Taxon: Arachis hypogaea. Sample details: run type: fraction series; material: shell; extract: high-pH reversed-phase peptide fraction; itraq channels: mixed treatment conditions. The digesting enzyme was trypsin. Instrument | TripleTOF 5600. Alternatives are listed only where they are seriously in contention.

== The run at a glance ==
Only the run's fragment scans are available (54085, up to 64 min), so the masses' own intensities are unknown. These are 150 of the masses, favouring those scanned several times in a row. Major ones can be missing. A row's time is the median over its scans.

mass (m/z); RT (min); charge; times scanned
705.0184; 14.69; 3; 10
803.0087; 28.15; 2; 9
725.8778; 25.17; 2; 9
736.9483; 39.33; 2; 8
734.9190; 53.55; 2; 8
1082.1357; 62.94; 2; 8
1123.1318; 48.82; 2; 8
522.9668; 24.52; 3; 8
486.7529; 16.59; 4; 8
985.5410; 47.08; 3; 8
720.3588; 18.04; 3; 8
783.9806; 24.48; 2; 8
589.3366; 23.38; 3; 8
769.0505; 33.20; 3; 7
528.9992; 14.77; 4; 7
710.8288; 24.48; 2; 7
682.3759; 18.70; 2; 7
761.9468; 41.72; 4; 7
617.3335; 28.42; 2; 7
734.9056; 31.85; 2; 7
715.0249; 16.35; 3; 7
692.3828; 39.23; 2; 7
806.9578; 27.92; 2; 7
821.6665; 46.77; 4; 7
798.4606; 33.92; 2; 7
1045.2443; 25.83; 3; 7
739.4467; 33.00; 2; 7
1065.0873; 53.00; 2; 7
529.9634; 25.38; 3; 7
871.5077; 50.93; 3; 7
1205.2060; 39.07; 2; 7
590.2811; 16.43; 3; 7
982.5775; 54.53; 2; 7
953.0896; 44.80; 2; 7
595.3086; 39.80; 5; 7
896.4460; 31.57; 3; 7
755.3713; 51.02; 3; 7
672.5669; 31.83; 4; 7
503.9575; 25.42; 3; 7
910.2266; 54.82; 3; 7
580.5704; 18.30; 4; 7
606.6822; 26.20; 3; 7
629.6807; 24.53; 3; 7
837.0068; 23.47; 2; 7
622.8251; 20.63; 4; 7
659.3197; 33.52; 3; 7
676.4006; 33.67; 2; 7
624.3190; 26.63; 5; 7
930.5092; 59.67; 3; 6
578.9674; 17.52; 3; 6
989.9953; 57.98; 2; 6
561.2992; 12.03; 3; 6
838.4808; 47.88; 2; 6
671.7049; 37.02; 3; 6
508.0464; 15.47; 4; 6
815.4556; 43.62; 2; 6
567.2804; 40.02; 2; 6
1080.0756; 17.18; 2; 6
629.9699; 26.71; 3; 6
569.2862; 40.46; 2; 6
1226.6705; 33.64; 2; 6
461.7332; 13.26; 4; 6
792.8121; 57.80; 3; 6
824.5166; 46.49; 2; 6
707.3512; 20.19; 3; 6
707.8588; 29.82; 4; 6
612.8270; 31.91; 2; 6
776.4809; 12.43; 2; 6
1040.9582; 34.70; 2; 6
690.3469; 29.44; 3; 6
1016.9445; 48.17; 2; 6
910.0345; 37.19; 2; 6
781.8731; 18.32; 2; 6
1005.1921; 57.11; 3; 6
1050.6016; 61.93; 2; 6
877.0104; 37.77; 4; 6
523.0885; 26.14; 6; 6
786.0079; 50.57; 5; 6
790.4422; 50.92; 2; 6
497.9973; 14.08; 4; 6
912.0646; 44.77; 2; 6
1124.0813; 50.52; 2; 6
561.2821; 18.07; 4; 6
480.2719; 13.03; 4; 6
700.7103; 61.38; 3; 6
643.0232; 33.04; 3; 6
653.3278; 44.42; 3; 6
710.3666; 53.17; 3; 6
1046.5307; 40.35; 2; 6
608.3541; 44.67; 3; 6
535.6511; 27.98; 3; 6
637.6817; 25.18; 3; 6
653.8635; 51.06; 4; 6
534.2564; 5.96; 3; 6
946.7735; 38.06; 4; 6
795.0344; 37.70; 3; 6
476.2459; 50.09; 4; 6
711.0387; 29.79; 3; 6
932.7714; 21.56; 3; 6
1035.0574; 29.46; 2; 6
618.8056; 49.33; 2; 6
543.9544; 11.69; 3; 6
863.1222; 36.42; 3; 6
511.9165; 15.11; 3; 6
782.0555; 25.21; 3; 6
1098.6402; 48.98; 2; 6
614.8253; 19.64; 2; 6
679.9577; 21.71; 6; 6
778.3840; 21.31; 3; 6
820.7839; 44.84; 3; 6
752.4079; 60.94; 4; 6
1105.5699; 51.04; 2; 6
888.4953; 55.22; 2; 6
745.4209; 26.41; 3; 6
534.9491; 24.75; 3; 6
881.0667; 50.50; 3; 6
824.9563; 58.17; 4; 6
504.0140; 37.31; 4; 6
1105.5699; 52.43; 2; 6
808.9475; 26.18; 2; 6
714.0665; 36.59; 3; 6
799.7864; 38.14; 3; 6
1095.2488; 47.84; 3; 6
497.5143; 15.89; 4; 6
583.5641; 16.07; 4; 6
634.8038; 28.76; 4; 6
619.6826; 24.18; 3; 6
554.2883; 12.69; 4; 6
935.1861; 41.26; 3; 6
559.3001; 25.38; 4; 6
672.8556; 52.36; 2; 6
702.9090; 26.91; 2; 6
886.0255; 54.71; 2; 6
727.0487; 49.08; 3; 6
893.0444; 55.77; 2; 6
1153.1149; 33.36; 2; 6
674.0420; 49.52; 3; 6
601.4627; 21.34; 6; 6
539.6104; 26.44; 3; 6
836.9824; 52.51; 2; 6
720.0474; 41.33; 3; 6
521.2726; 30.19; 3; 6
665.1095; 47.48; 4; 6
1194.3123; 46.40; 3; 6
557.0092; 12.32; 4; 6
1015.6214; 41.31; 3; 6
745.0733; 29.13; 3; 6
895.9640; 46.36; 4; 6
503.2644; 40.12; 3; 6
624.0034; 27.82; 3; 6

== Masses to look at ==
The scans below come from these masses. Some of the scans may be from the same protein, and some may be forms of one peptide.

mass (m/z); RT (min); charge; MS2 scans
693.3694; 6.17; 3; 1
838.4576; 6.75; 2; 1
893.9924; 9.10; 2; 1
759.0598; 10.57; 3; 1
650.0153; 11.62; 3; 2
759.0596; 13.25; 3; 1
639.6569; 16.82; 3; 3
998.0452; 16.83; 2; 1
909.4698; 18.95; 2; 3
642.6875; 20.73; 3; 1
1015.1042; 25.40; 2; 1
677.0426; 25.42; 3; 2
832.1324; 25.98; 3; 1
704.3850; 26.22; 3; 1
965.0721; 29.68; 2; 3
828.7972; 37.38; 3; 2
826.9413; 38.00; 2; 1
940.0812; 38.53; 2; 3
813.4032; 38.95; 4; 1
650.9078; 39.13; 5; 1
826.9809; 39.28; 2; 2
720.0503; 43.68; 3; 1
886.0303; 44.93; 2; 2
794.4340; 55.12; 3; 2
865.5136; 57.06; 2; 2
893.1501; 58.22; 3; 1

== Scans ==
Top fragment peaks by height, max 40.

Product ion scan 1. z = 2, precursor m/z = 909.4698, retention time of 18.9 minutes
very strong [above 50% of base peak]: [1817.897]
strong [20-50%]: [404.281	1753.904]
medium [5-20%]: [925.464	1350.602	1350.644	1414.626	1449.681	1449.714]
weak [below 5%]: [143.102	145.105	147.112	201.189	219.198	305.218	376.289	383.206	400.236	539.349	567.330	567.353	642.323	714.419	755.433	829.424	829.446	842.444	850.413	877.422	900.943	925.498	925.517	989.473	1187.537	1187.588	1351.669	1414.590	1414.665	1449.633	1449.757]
Proposed peptide: [iTRAQ8plex]-VYFDM[Oxidation]SIGGQPAGR [very strong]
Peak labels: y4 400.236; y7 642.323; y9 842.444; y10 989.473; y13 1414.626; b1 404.281; b2 567.353; b3 714.419; b4 829.446; y4-17 383.206; y13-64 1350.644; a1 376.289; a2 539.349; p-17^2+ 900.943

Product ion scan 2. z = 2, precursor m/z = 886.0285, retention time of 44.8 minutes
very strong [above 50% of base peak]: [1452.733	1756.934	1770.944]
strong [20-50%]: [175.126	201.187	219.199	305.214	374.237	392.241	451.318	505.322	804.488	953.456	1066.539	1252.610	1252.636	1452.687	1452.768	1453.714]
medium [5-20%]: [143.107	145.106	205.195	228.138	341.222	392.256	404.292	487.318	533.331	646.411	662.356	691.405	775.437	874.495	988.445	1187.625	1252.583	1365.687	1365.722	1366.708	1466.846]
Proposed peptide: [iTRAQ8plex]-VEELVMTTLK[iTRAQ8plex] [strong]
Peak labels: y1 451.318; b2 533.331; b3 662.356; b4 775.437; a2 505.322; tag ion 305.214

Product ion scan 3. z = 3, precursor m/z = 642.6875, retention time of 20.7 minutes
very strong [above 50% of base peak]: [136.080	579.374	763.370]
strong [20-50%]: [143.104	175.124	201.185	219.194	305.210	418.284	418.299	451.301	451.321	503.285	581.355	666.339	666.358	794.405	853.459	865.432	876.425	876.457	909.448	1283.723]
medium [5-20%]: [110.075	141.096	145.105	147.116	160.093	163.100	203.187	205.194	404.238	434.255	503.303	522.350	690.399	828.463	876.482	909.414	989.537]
Proposed peptide: [iTRAQ8plex]-EVDDILTEQGAK[iTRAQ8plex] [very strong]
Peak labels: y1 451.321; y2 522.350; y3 579.374; b1 434.255; b4 763.370; b5 876.457; b6 989.537; y4-17 690.399; tag ion 305.210

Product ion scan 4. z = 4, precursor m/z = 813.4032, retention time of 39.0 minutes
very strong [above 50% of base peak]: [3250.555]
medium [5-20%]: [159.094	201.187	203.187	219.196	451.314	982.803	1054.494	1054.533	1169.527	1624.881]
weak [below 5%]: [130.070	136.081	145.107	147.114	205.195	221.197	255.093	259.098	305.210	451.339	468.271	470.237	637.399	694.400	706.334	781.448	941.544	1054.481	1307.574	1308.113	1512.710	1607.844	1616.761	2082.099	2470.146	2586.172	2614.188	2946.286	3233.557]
Proposed peptide: [iTRAQ8plex]-YAREDDDLETLERDVSEESGWK[iTRAQ8plex] [strong]
Peak labels: y1 451.314; y2 637.399; y4 781.448; y15 2082.099; b1 468.271; b5^2+ 470.237; b6 1054.494; b7 1169.527; b9^2+ 706.334; b10 1512.710; b18 2470.146; b20 2614.188; b20^2+ 1307.574; W immonium 159.094; tag ion 305.210

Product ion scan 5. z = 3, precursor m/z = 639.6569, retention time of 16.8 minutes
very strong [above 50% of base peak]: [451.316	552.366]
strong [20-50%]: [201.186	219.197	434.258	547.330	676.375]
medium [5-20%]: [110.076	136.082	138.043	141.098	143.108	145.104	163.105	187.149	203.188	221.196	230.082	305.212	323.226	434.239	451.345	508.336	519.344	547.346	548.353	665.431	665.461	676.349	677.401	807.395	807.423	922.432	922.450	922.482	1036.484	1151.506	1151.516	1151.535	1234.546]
Proposed peptide: [iTRAQ8plex]-ELEMDNDTLTK[iTRAQ8plex] [very strong]
Peak labels: y1 451.316; y2 552.366; y3 665.461; b1 434.258; b2 547.346; b3 676.375; b4 807.423; b5 922.450; b6 1036.484; b7 1151.516; b8-18 1234.546; a2 519.344; tag ion 305.212

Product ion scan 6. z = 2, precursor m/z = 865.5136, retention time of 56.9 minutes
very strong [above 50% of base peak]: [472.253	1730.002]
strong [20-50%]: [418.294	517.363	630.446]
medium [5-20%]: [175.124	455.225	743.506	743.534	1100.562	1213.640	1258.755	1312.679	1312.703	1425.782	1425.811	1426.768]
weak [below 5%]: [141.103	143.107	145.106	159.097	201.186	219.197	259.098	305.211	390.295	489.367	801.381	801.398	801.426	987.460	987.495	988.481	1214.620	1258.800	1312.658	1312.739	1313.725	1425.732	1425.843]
Proposed peptide: [iTRAQ8plex]-LVLLWTLDPAER [very strong]
Peak labels: y4 472.253; y7 801.398; y8 987.495; y9 1100.562; y10 1213.640; y11 1312.739; b1 418.294; b2 517.363; b3 630.446; b4 743.534; b8 1258.755; y4-17 455.225; a1 390.295; a2 489.367; p 1730.002; tag ion 305.211

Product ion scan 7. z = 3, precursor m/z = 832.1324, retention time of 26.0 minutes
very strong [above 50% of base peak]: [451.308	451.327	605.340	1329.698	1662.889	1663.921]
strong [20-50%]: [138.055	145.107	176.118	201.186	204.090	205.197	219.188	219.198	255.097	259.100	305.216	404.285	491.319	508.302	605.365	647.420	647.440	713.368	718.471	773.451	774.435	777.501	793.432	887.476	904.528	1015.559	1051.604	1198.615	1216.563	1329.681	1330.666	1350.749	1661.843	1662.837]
Proposed peptide: [iTRAQ8plex]-VSNPAGGQSNILFGEAPVK[iTRAQ8plex] at M+1 [very strong]
Peak labels: y1 451.327; y3 647.440; y4 718.471; y6 904.528; y7 1051.604; y13 1663.921; b1 404.285; b2 491.319; b3 605.365; b5 773.451; b7 887.476; b8 1015.559; b11 1329.698; b10-18 1198.615

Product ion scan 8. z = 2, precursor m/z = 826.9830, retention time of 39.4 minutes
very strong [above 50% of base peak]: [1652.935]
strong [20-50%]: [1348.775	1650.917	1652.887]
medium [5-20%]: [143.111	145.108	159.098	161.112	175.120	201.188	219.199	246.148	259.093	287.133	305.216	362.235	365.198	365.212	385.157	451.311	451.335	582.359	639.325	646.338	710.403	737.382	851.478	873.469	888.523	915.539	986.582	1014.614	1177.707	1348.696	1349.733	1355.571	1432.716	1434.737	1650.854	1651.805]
Proposed peptide: [iTRAQ8plex]-GNYVISLSQLVR [strong]
Peak labels: y1 175.120; y9 1014.614; y10 1177.707; b1 362.235; b5 851.478

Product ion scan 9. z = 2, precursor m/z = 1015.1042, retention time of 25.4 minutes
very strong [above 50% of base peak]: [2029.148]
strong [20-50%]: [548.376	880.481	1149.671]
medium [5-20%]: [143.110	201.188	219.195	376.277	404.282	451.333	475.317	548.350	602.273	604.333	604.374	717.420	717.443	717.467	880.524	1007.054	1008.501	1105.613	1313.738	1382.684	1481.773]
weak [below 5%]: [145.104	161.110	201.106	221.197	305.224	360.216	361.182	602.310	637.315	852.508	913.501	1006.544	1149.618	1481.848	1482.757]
Proposed peptide: [iTRAQ8plex]-VAELYPQYNVPK[iTRAQ8plex] [very strong]
Peak labels: y2 548.376; y7 1149.671; b1 404.282; b2 475.317; b4 717.443; b5 880.524; b7 1105.613; b10 1481.773; a5 852.508; p 2029.148

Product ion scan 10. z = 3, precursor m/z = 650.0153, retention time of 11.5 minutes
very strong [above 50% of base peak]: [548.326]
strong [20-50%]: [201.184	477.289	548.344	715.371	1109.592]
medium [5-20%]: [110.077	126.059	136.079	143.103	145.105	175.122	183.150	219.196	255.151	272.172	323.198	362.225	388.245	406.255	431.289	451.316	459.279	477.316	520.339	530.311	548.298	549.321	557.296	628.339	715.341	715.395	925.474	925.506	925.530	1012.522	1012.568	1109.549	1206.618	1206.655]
Proposed peptide: [iTRAQ8plex]-TAAPPPPSPLSAPSTPR [very strong]
Peak labels: y2 272.172; y5 557.296; y6 628.339; y7 715.371; y9 925.506; y11 1109.592; y12 1206.655; b1 406.255; b2 477.289; b3 548.326; b2-18 459.279; a3 520.339

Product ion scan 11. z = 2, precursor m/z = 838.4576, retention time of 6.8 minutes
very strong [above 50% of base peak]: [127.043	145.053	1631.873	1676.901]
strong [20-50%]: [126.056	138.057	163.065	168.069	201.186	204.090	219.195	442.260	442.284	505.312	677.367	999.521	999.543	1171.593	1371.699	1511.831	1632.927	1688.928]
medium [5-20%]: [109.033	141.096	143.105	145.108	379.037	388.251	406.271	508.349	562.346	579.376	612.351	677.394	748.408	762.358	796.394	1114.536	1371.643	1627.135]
Proposed peptide: [iTRAQ8plex]-TVGN[Deamidated]AGYEAGK[iTRAQ8plex] [moderate]
Peak labels: y2 508.349; y3 579.376; y7 999.543; y9 1171.593; b3 562.346; b4 677.367; b5 748.408

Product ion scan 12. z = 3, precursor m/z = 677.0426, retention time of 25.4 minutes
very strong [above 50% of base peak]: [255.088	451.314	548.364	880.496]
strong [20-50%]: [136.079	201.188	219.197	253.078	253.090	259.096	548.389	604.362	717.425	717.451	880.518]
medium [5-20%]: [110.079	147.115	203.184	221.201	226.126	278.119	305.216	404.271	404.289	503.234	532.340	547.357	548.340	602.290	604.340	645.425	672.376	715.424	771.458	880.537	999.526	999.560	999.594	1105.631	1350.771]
The same neutral mass as scan 9, at another charge and at about the same time. Shared peaks include that scan's b1, b4, b5, b7 and y2.
Proposed peptide: [iTRAQ8plex]-VAELYPQYNVPK[iTRAQ8plex] [very strong]
Peak labels: y1 451.314; y2 548.364; b1 404.289; b3 604.362; b4 717.451; b5 880.518; b7 1105.631; Y immonium 136.079; tag ion 305.216

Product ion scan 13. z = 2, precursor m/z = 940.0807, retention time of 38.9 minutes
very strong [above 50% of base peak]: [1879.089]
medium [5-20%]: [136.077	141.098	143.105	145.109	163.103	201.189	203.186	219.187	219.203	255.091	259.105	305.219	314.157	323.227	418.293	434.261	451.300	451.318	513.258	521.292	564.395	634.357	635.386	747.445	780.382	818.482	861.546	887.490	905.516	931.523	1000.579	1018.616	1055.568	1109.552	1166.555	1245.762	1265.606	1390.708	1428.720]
Proposed peptide: [iTRAQ8plex]-ESILASIPAELK[iTRAQ8plex] [very strong]
Peak labels: y1 451.318; y2 564.395; y5 861.546; y9 1245.762; b1 434.261; b2 521.292; b4 747.445; b5 818.482; b6 905.516; b7 1018.616; b7-18 1000.579

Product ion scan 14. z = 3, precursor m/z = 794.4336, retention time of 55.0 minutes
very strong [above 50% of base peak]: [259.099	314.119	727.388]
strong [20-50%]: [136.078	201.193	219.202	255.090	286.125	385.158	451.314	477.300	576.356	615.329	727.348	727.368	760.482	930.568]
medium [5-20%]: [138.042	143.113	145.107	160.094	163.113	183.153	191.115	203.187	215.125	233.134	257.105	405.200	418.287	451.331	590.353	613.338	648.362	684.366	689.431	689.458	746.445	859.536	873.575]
Proposed peptide: [iTRAQ8plex]-TAVLALGFVLYSDPEQTPR [strong]
Peak labels: y6 727.368; b2 477.300; b3 576.356; b4 689.458; b5 760.482; b6 873.575; Y immonium 136.078

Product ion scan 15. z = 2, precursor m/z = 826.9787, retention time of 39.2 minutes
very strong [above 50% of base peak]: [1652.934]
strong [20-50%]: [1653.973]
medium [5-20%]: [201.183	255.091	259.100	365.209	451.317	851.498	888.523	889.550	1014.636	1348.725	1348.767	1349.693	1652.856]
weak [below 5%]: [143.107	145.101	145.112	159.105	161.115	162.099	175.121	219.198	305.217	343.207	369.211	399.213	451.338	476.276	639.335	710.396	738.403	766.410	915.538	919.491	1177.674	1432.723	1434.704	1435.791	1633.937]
Same precursor as scan 8 and at about the same time. Shared peaks include scan 8's b5, y1 and y9.
Proposed peptide: [iTRAQ8plex]-GNYVISLSQLVR [strong]
Peak labels: y1 175.121; y9 1014.636; y10 1177.674; b2 476.276; b3 639.335; b4 738.403; b5 851.498

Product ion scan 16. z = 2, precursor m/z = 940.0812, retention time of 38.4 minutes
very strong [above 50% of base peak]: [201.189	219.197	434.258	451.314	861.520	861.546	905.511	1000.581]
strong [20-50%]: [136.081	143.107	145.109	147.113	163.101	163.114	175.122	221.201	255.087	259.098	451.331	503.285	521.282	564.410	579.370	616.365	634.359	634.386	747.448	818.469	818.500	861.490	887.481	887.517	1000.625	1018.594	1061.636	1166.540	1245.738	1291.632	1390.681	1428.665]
The same precursor as scan 13 and at about the same time. Shared peaks include scan 13's b2, b4, b5, b6, b7, y1, y5 and y9.
Proposed peptide: [iTRAQ8plex]-ESILASIPAELK[iTRAQ8plex] [very strong]
Peak labels: y1 451.314; y2 564.410; y5 861.546; y7 1061.636; y9 1245.738; b1 434.258; b2 521.282; b3 634.359; b4 747.448; b5 818.500; b6 905.511; b7 1018.594; b2-18 503.285; b3-18 616.365; b6-18 887.517; b7-18 1000.581

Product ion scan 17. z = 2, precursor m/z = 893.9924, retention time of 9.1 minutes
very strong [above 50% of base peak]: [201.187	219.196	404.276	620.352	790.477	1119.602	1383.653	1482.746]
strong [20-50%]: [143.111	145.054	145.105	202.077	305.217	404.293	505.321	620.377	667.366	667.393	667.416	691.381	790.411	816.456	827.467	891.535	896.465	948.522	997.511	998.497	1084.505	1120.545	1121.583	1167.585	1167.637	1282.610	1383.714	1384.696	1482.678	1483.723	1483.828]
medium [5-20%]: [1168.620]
Proposed peptide: [iTRAQ8plex]-VTDAVTGGDK[iTRAQ8plex]TD [very strong]
Peak labels: y3 667.393; y6 896.465; y7 997.511; y9 1167.637; y11 1383.714; b1 404.276; b2 505.321; b3 620.352; b4 691.381; b7 948.522; b11^2+ 827.467

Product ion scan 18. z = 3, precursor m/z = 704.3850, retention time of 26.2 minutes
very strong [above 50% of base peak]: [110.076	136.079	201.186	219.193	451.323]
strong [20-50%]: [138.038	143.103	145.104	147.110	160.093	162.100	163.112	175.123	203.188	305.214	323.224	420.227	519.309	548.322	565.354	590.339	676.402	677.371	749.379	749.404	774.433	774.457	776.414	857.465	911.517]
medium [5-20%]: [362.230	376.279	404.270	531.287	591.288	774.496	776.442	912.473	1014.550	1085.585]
Proposed peptide: [iTRAQ8plex]-DVALAHIMVYENK[iTRAQ8plex] [very strong]
Peak labels: y1 451.323; y2 565.354; y4 857.465; b2 519.309; b3 590.339; b5 774.457; b6 911.517; y2-17 548.322; y3-18 676.402; y3-17 677.371; y4-18^2+ 420.227

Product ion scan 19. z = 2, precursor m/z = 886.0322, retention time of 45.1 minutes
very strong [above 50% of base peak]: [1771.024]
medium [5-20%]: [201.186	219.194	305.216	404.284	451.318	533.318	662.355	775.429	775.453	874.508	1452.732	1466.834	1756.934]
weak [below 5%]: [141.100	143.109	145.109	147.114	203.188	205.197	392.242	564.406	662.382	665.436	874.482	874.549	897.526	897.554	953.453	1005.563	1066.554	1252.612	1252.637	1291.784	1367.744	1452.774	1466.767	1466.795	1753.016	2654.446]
Same precursor as scan 2 and at about the same time. Shared peaks include that scan's b2, b3, b4 and y1.
Proposed peptide: [iTRAQ8plex]-VEELVMTTLK[iTRAQ8plex] [very strong]
Peak labels: y1 451.318; y2 564.406; y5 897.526; b1 404.284; b2 533.318; b3 662.355; b4 775.453; b5 874.508; b6 1005.563

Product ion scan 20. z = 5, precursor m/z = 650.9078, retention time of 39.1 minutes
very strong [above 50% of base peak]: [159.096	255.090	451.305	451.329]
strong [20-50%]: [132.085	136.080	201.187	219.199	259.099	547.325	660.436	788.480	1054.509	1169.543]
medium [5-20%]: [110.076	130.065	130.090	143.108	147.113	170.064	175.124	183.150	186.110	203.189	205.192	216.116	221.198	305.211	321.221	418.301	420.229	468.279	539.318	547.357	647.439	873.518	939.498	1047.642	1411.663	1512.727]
Same neutral mass as scan 4, at another charge and at about the same time. Recurring here: scan 4's b1, b6, b7 and b10.
Proposed peptide: [iTRAQ8plex]-YAREDDDLETLERDVSEESGWK[iTRAQ8plex] [strong]
Peak labels: y1 451.329; b1 468.279; b2 539.318; b5 939.498; b6 1054.509; b7 1169.543; b9 1411.663; b10 1512.727

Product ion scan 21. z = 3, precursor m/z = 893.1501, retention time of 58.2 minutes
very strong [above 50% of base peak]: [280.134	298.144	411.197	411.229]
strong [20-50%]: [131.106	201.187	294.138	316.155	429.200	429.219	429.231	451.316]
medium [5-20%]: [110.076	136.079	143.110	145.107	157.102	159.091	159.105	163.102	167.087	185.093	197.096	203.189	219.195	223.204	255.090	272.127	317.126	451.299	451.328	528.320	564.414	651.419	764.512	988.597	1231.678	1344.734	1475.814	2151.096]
Proposed peptide: [Acetyl]-ATTLVSSAGGMLAMLNESHLSLK[iTRAQ8plex] [strong]
Peak labels: y1 451.316; y3 651.419; y4 764.512; y5^2+ 451.299; y6 988.597; y8 1231.678; y10 1475.814; b3 316.155; b4 429.231; b3-18 298.144; b4-18 411.229; int AGGM 317.126

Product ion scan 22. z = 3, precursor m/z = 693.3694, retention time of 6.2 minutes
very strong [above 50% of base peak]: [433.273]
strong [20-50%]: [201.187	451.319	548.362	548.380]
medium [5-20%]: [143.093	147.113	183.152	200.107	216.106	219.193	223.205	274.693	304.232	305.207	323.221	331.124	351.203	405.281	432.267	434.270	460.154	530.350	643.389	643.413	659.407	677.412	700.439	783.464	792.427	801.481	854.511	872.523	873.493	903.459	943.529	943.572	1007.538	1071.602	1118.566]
Proposed peptide: [iTRAQ8plex]-QPIGTAAQSQDEPK[iTRAQ8plex] [very strong]
Peak labels: y1 451.319; y2 548.362; y2^2+ 274.693; y3 677.412; y4 792.427; y6 1007.538; b1 433.273; b3 643.413; b4 700.439; b5 801.481; b6 872.523; b8 1071.602; y3-18 659.407; y5-17 903.459; y7-17 1118.566; b5-18 783.464; b6-18 854.511; a1 405.281; int SQD 331.124

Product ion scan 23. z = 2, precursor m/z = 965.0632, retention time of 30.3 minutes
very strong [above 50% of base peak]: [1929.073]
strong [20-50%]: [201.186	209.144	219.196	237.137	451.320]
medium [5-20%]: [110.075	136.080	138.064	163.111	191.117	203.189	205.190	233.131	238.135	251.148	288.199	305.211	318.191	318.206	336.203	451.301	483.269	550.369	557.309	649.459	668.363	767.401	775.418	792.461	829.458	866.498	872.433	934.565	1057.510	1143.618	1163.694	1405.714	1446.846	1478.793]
Proposed peptide: HVVFGQVVEGLDVVK[iTRAQ8plex] [very strong]
Peak labels: y1 451.320; y3 649.459; y11 1446.846; b2 237.137; b3 336.203; b4 483.269; b6 668.363; b8 866.498; b14 1478.793; b3-18 318.191; a2 209.144

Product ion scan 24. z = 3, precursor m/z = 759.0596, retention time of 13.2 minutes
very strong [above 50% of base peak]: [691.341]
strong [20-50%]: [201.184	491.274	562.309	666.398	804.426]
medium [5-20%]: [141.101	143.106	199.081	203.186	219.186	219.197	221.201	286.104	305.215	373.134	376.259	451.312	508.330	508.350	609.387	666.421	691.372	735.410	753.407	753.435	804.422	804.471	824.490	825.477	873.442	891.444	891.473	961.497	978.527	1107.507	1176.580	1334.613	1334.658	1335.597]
Proposed peptide: [iTRAQ8plex]-AN[Deamidated]AEISSESASVASGTGK[iTRAQ8plex] [very strong]
Peak labels: y1 451.312; y2 508.330; y3 609.387; y4 666.398; y5 753.435; y6 824.490; b2 491.274; b3 562.309; b4 691.341; b5 804.426; b6 891.473; b6-18 873.442; b9-18 1176.580; b11-18 1334.658; b11-17 1335.597; p-17^3+ 753.407

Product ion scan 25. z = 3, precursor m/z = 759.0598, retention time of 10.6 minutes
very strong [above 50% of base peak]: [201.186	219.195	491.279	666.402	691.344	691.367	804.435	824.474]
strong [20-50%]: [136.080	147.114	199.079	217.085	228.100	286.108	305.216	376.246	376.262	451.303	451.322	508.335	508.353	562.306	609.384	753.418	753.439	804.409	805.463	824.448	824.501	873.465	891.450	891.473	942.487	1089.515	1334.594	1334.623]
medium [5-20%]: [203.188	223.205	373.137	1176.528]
Same precursor as scan 24, but 3 min earlier. Shared peaks include scan 24's b5, b6, y1, y2, y3, y4, y5 and y6.
Proposed peptide: [iTRAQ8plex]-AN[Deamidated]AEISSESASVASGTGK[iTRAQ8plex] [very strong]
Peak labels: y1 451.322; y2 508.335; y3 609.384; y4 666.402; y5 753.439; y6 824.474; b1 376.246; b2 491.279; b3 562.306; b4 691.367; b5 804.435; b6 891.473; b6-18 873.465; b8-18 1089.515; b11-18 1334.623

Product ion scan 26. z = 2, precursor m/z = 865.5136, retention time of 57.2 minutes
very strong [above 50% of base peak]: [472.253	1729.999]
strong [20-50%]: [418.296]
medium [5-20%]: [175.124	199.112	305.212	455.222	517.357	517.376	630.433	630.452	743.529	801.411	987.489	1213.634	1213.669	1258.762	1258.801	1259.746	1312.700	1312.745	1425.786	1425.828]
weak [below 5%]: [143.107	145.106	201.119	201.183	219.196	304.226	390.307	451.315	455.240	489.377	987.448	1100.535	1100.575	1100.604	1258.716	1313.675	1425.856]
The same precursor as scan 6 and at about the same time. Shared peaks include scan 6's b3, b4, b8, y4, y7, y8, y9 and y11.
Proposed peptide: [iTRAQ8plex]-LVLLWTLDPAER [very strong]
Peak labels: y4 472.253; y7 801.411; y8 987.489; y9 1100.575; y10 1213.669; y11 1312.745; b1 418.296; b2 517.357; b3 630.452; b4 743.529; b8 1258.762; y4-17 455.222; a1 390.307; a2 489.377; tag ion 305.212

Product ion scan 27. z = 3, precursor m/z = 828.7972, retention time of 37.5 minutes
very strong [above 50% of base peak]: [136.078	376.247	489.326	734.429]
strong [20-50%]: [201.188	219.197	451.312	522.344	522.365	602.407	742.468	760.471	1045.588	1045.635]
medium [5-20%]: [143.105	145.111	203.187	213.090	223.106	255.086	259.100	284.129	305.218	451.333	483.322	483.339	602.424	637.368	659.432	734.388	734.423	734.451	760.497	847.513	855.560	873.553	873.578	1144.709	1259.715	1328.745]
Proposed peptide: [iTRAQ8plex]-AIIGTIGDVDSYQLPDAK[iTRAQ8plex] [very strong]
Peak labels: y1 451.312; y2 522.365; y4 734.429; y5 847.513; b1 376.247; b2 489.326; b3 602.424; b4 659.432; b5 760.497; b6 873.578; b8 1045.635; b9 1144.709; b10 1259.715; b5-18 742.468; b6-18 855.560; b11-18 1328.745; Y immonium 136.078

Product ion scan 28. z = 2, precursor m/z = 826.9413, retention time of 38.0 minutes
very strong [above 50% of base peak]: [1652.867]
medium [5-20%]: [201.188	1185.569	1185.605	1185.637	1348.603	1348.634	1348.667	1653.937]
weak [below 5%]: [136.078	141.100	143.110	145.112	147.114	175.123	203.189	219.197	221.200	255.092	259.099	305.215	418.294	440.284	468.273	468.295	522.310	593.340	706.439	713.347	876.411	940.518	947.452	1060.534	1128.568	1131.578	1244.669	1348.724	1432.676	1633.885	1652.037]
Proposed peptide: [iTRAQ8plex]-YGGMYALALAYR [very strong]
Peak labels: y4 522.310; y5 593.340; y8 940.518; y10 1128.568; y11 1185.605; b1 468.273; b4 713.347; b5 876.411; b6 947.452; b7 1060.534; b8 1131.578; b9 1244.669; a1 440.284; p 1652.867; Y immonium 136.078

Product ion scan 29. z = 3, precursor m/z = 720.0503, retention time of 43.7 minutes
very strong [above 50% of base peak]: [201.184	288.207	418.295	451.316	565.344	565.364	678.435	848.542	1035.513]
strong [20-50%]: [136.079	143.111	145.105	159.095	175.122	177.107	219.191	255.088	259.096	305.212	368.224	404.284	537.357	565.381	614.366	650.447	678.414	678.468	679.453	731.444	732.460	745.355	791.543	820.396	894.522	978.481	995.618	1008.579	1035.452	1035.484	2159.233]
Proposed peptide: [iTRAQ8plex]-LFIIGFQGGTSTQTDLR [very strong]
Peak labels: y1 175.122; y2 288.207; y9 978.481; y10 1035.513; b1 418.295; b2 565.364; b4 791.543; b5 848.542; b6 995.618; a3 650.447; tag ion 305.212

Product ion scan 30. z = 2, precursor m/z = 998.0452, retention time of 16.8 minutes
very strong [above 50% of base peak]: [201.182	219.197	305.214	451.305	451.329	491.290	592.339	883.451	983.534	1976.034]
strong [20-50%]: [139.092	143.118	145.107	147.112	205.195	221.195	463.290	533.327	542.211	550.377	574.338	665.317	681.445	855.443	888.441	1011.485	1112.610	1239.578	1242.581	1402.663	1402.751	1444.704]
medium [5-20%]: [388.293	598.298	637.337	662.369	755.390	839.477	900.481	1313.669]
Proposed peptide: [iTRAQ8plex]-WTYQQGSSAMVK[iTRAQ8plex] at M+1 [very strong]
Peak labels: y1 451.305; y2 550.377; y5 839.477; y7 983.534; y10 1402.751; b1 491.290; b2 592.339; b3 755.390; b4 883.451; b8 1242.581; b10 1444.704; b2-18 574.338; a1 463.290

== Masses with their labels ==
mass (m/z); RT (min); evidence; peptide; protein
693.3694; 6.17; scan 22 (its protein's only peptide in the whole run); [iTRAQ8plex]-QPIGTAAQSQDEPK[iTRAQ8plex]; Aquaporin (A0A444YD85) (rests on one peptide)
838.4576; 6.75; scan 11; [iTRAQ8plex]-TVGN[Deamidated]AGYEAGK[iTRAQ8plex] (uncertain); Uncharacterized protein (A0A6B9VBK0), if the peptide is right
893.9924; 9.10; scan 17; [iTRAQ8plex]-VTDAVTGGDK[iTRAQ8plex]TD; Uncharacterized protein (A0A6B9VBK0)
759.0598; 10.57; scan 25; [iTRAQ8plex]-AN[Deamidated]AEISSESASVASGTGK[iTRAQ8plex]; 26S proteasome non-ATPase regulatory subunit 1 homolog (A0A444ZUD7)
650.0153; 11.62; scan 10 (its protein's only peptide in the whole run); [iTRAQ8plex]-TAAPPPPSPLSAPSTPR; HMG-Y-related protein A (A0A445C661) (rests on one peptide)
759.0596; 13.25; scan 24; [iTRAQ8plex]-AN[Deamidated]AEISSESASVASGTGK[iTRAQ8plex]; 26S proteasome non-ATPase regulatory subunit 1 homolog (A0A444ZUD7)
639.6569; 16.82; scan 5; [iTRAQ8plex]-ELEMDNDTLTK[iTRAQ8plex]; Peptidase M16C associated domain-containing protein (A0A445BKQ6)
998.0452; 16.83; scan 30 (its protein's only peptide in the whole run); [iTRAQ8plex]-WTYQQGSSAMVK[iTRAQ8plex] at M+1; NADP-dependent oxidoreductase domain-containing protein (A0A445D194) (rests on one peptide)
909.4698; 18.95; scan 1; [iTRAQ8plex]-VYFDM[Oxidation]SIGGQPAGR; CYC
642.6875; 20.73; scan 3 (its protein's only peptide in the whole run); [iTRAQ8plex]-EVDDILTEQGAK[iTRAQ8plex]; NADPH--cytochrome P450 reductase (A0A445AV25) (rests on one peptide)
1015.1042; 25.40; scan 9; [iTRAQ8plex]-VAELYPQYNVPK[iTRAQ8plex]; NAD-dependent epimerase/dehydratase domain-containing protein (A0A444YB57)
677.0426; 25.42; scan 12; [iTRAQ8plex]-VAELYPQYNVPK[iTRAQ8plex]; NAD-dependent epimerase/dehydratase domain-containing protein (A0A444YB57)
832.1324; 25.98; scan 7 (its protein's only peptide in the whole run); [iTRAQ8plex]-VSNPAGGQSNILFGEAPVK[iTRAQ8plex] at M+1; DUF4057 domain-containing protein (A0A445B915) (rests on one peptide)
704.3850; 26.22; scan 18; [iTRAQ8plex]-DVALAHIMVYENK[iTRAQ8plex]; NAD-dependent epimerase/dehydratase domain-containing protein (A0A444YB57)
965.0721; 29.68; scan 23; HVVFGQVVEGLDVVK[iTRAQ8plex]; CYC
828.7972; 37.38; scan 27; [iTRAQ8plex]-AIIGTIGDVDSYQLPDAK[iTRAQ8plex]; Peptidase M16C associated domain-containing protein (A0A445BKQ6)
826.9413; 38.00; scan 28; [iTRAQ8plex]-YGGMYALALAYR; 26S proteasome non-ATPase regulatory subunit 1 homolog (A0A444ZUD7)
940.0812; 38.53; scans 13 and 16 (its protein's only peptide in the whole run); [iTRAQ8plex]-ESILASIPAELK[iTRAQ8plex]; PPIase cyclophilin-type domain-containing protein (A0A445A451) (rests on one peptide)
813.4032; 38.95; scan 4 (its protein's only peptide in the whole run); [iTRAQ8plex]-YAREDDDLETLERDVSEESGWK[iTRAQ8plex]; Transmembrane 9 superfamily member (A0A445DN75) (rests on one peptide)
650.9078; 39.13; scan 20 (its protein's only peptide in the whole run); [iTRAQ8plex]-YAREDDDLETLERDVSEESGWK[iTRAQ8plex]; Transmembrane 9 superfamily member (A0A445DN75) (rests on one peptide)
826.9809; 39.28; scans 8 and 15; [iTRAQ8plex]-GNYVISLSQLVR; Electron transfer flavoprotein-ubiquinone oxidoreductase (A0A445BV27)
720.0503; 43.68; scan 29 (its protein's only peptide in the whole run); [iTRAQ8plex]-LFIIGFQGGTSTQTDLR; Enoyl reductase (ER) domain-containing protein (A0A444WY58) (rests on one peptide)
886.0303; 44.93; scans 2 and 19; [iTRAQ8plex]-VEELVMTTLK[iTRAQ8plex]; Peptidase M16C associated domain-containing protein (A0A445BKQ6)
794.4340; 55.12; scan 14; [iTRAQ8plex]-TAVLALGFVLYSDPEQTPR; 26S proteasome non-ATPase regulatory subunit 1 homolog (A0A444ZUD7)
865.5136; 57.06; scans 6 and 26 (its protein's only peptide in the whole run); [iTRAQ8plex]-LVLLWTLDPAER; Annexin (A0A445CG06) (rests on one peptide)
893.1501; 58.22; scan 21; [Acetyl]-ATTLVSSAGGMLAMLNESHLSLK[iTRAQ8plex]; 26S proteasome non-ATPase regulatory subunit 1 homolog (A0A444ZUD7)

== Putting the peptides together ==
- Scans 1 and 23: 2 peptides of Peptidyl-prolyl cis-trans isomerase (CYC, G9HPX8). These scans cover residues 6-19 and 133-147 of its 172 residues.
- Scans 2, 5, 19 and 27: 3 peptides of Peptidase M16C associated domain-containing protein (Ahy_A09g044769, A0A445BKQ6). These scans cover residues 467-476 and 984-1012 of its 1086 residues.
- Scans 9, 12 and 18: 2 peptides of NAD-dependent epimerase/dehydratase domain-containing protein (Ahy_B07g087064, A0A444YB57). These scans cover residues 230-242 and 264-275 of its 322 residues.
- Scans 14, 21, 24, 25 and 28: 4 peptides of 26S proteasome non-ATPase regulatory subunit 1 homolog (Ahy_B03g062436, A0A444ZUD7). These scans cover residues 2-24, 619-630, 656-674 and 890-907 of its 1027 residues.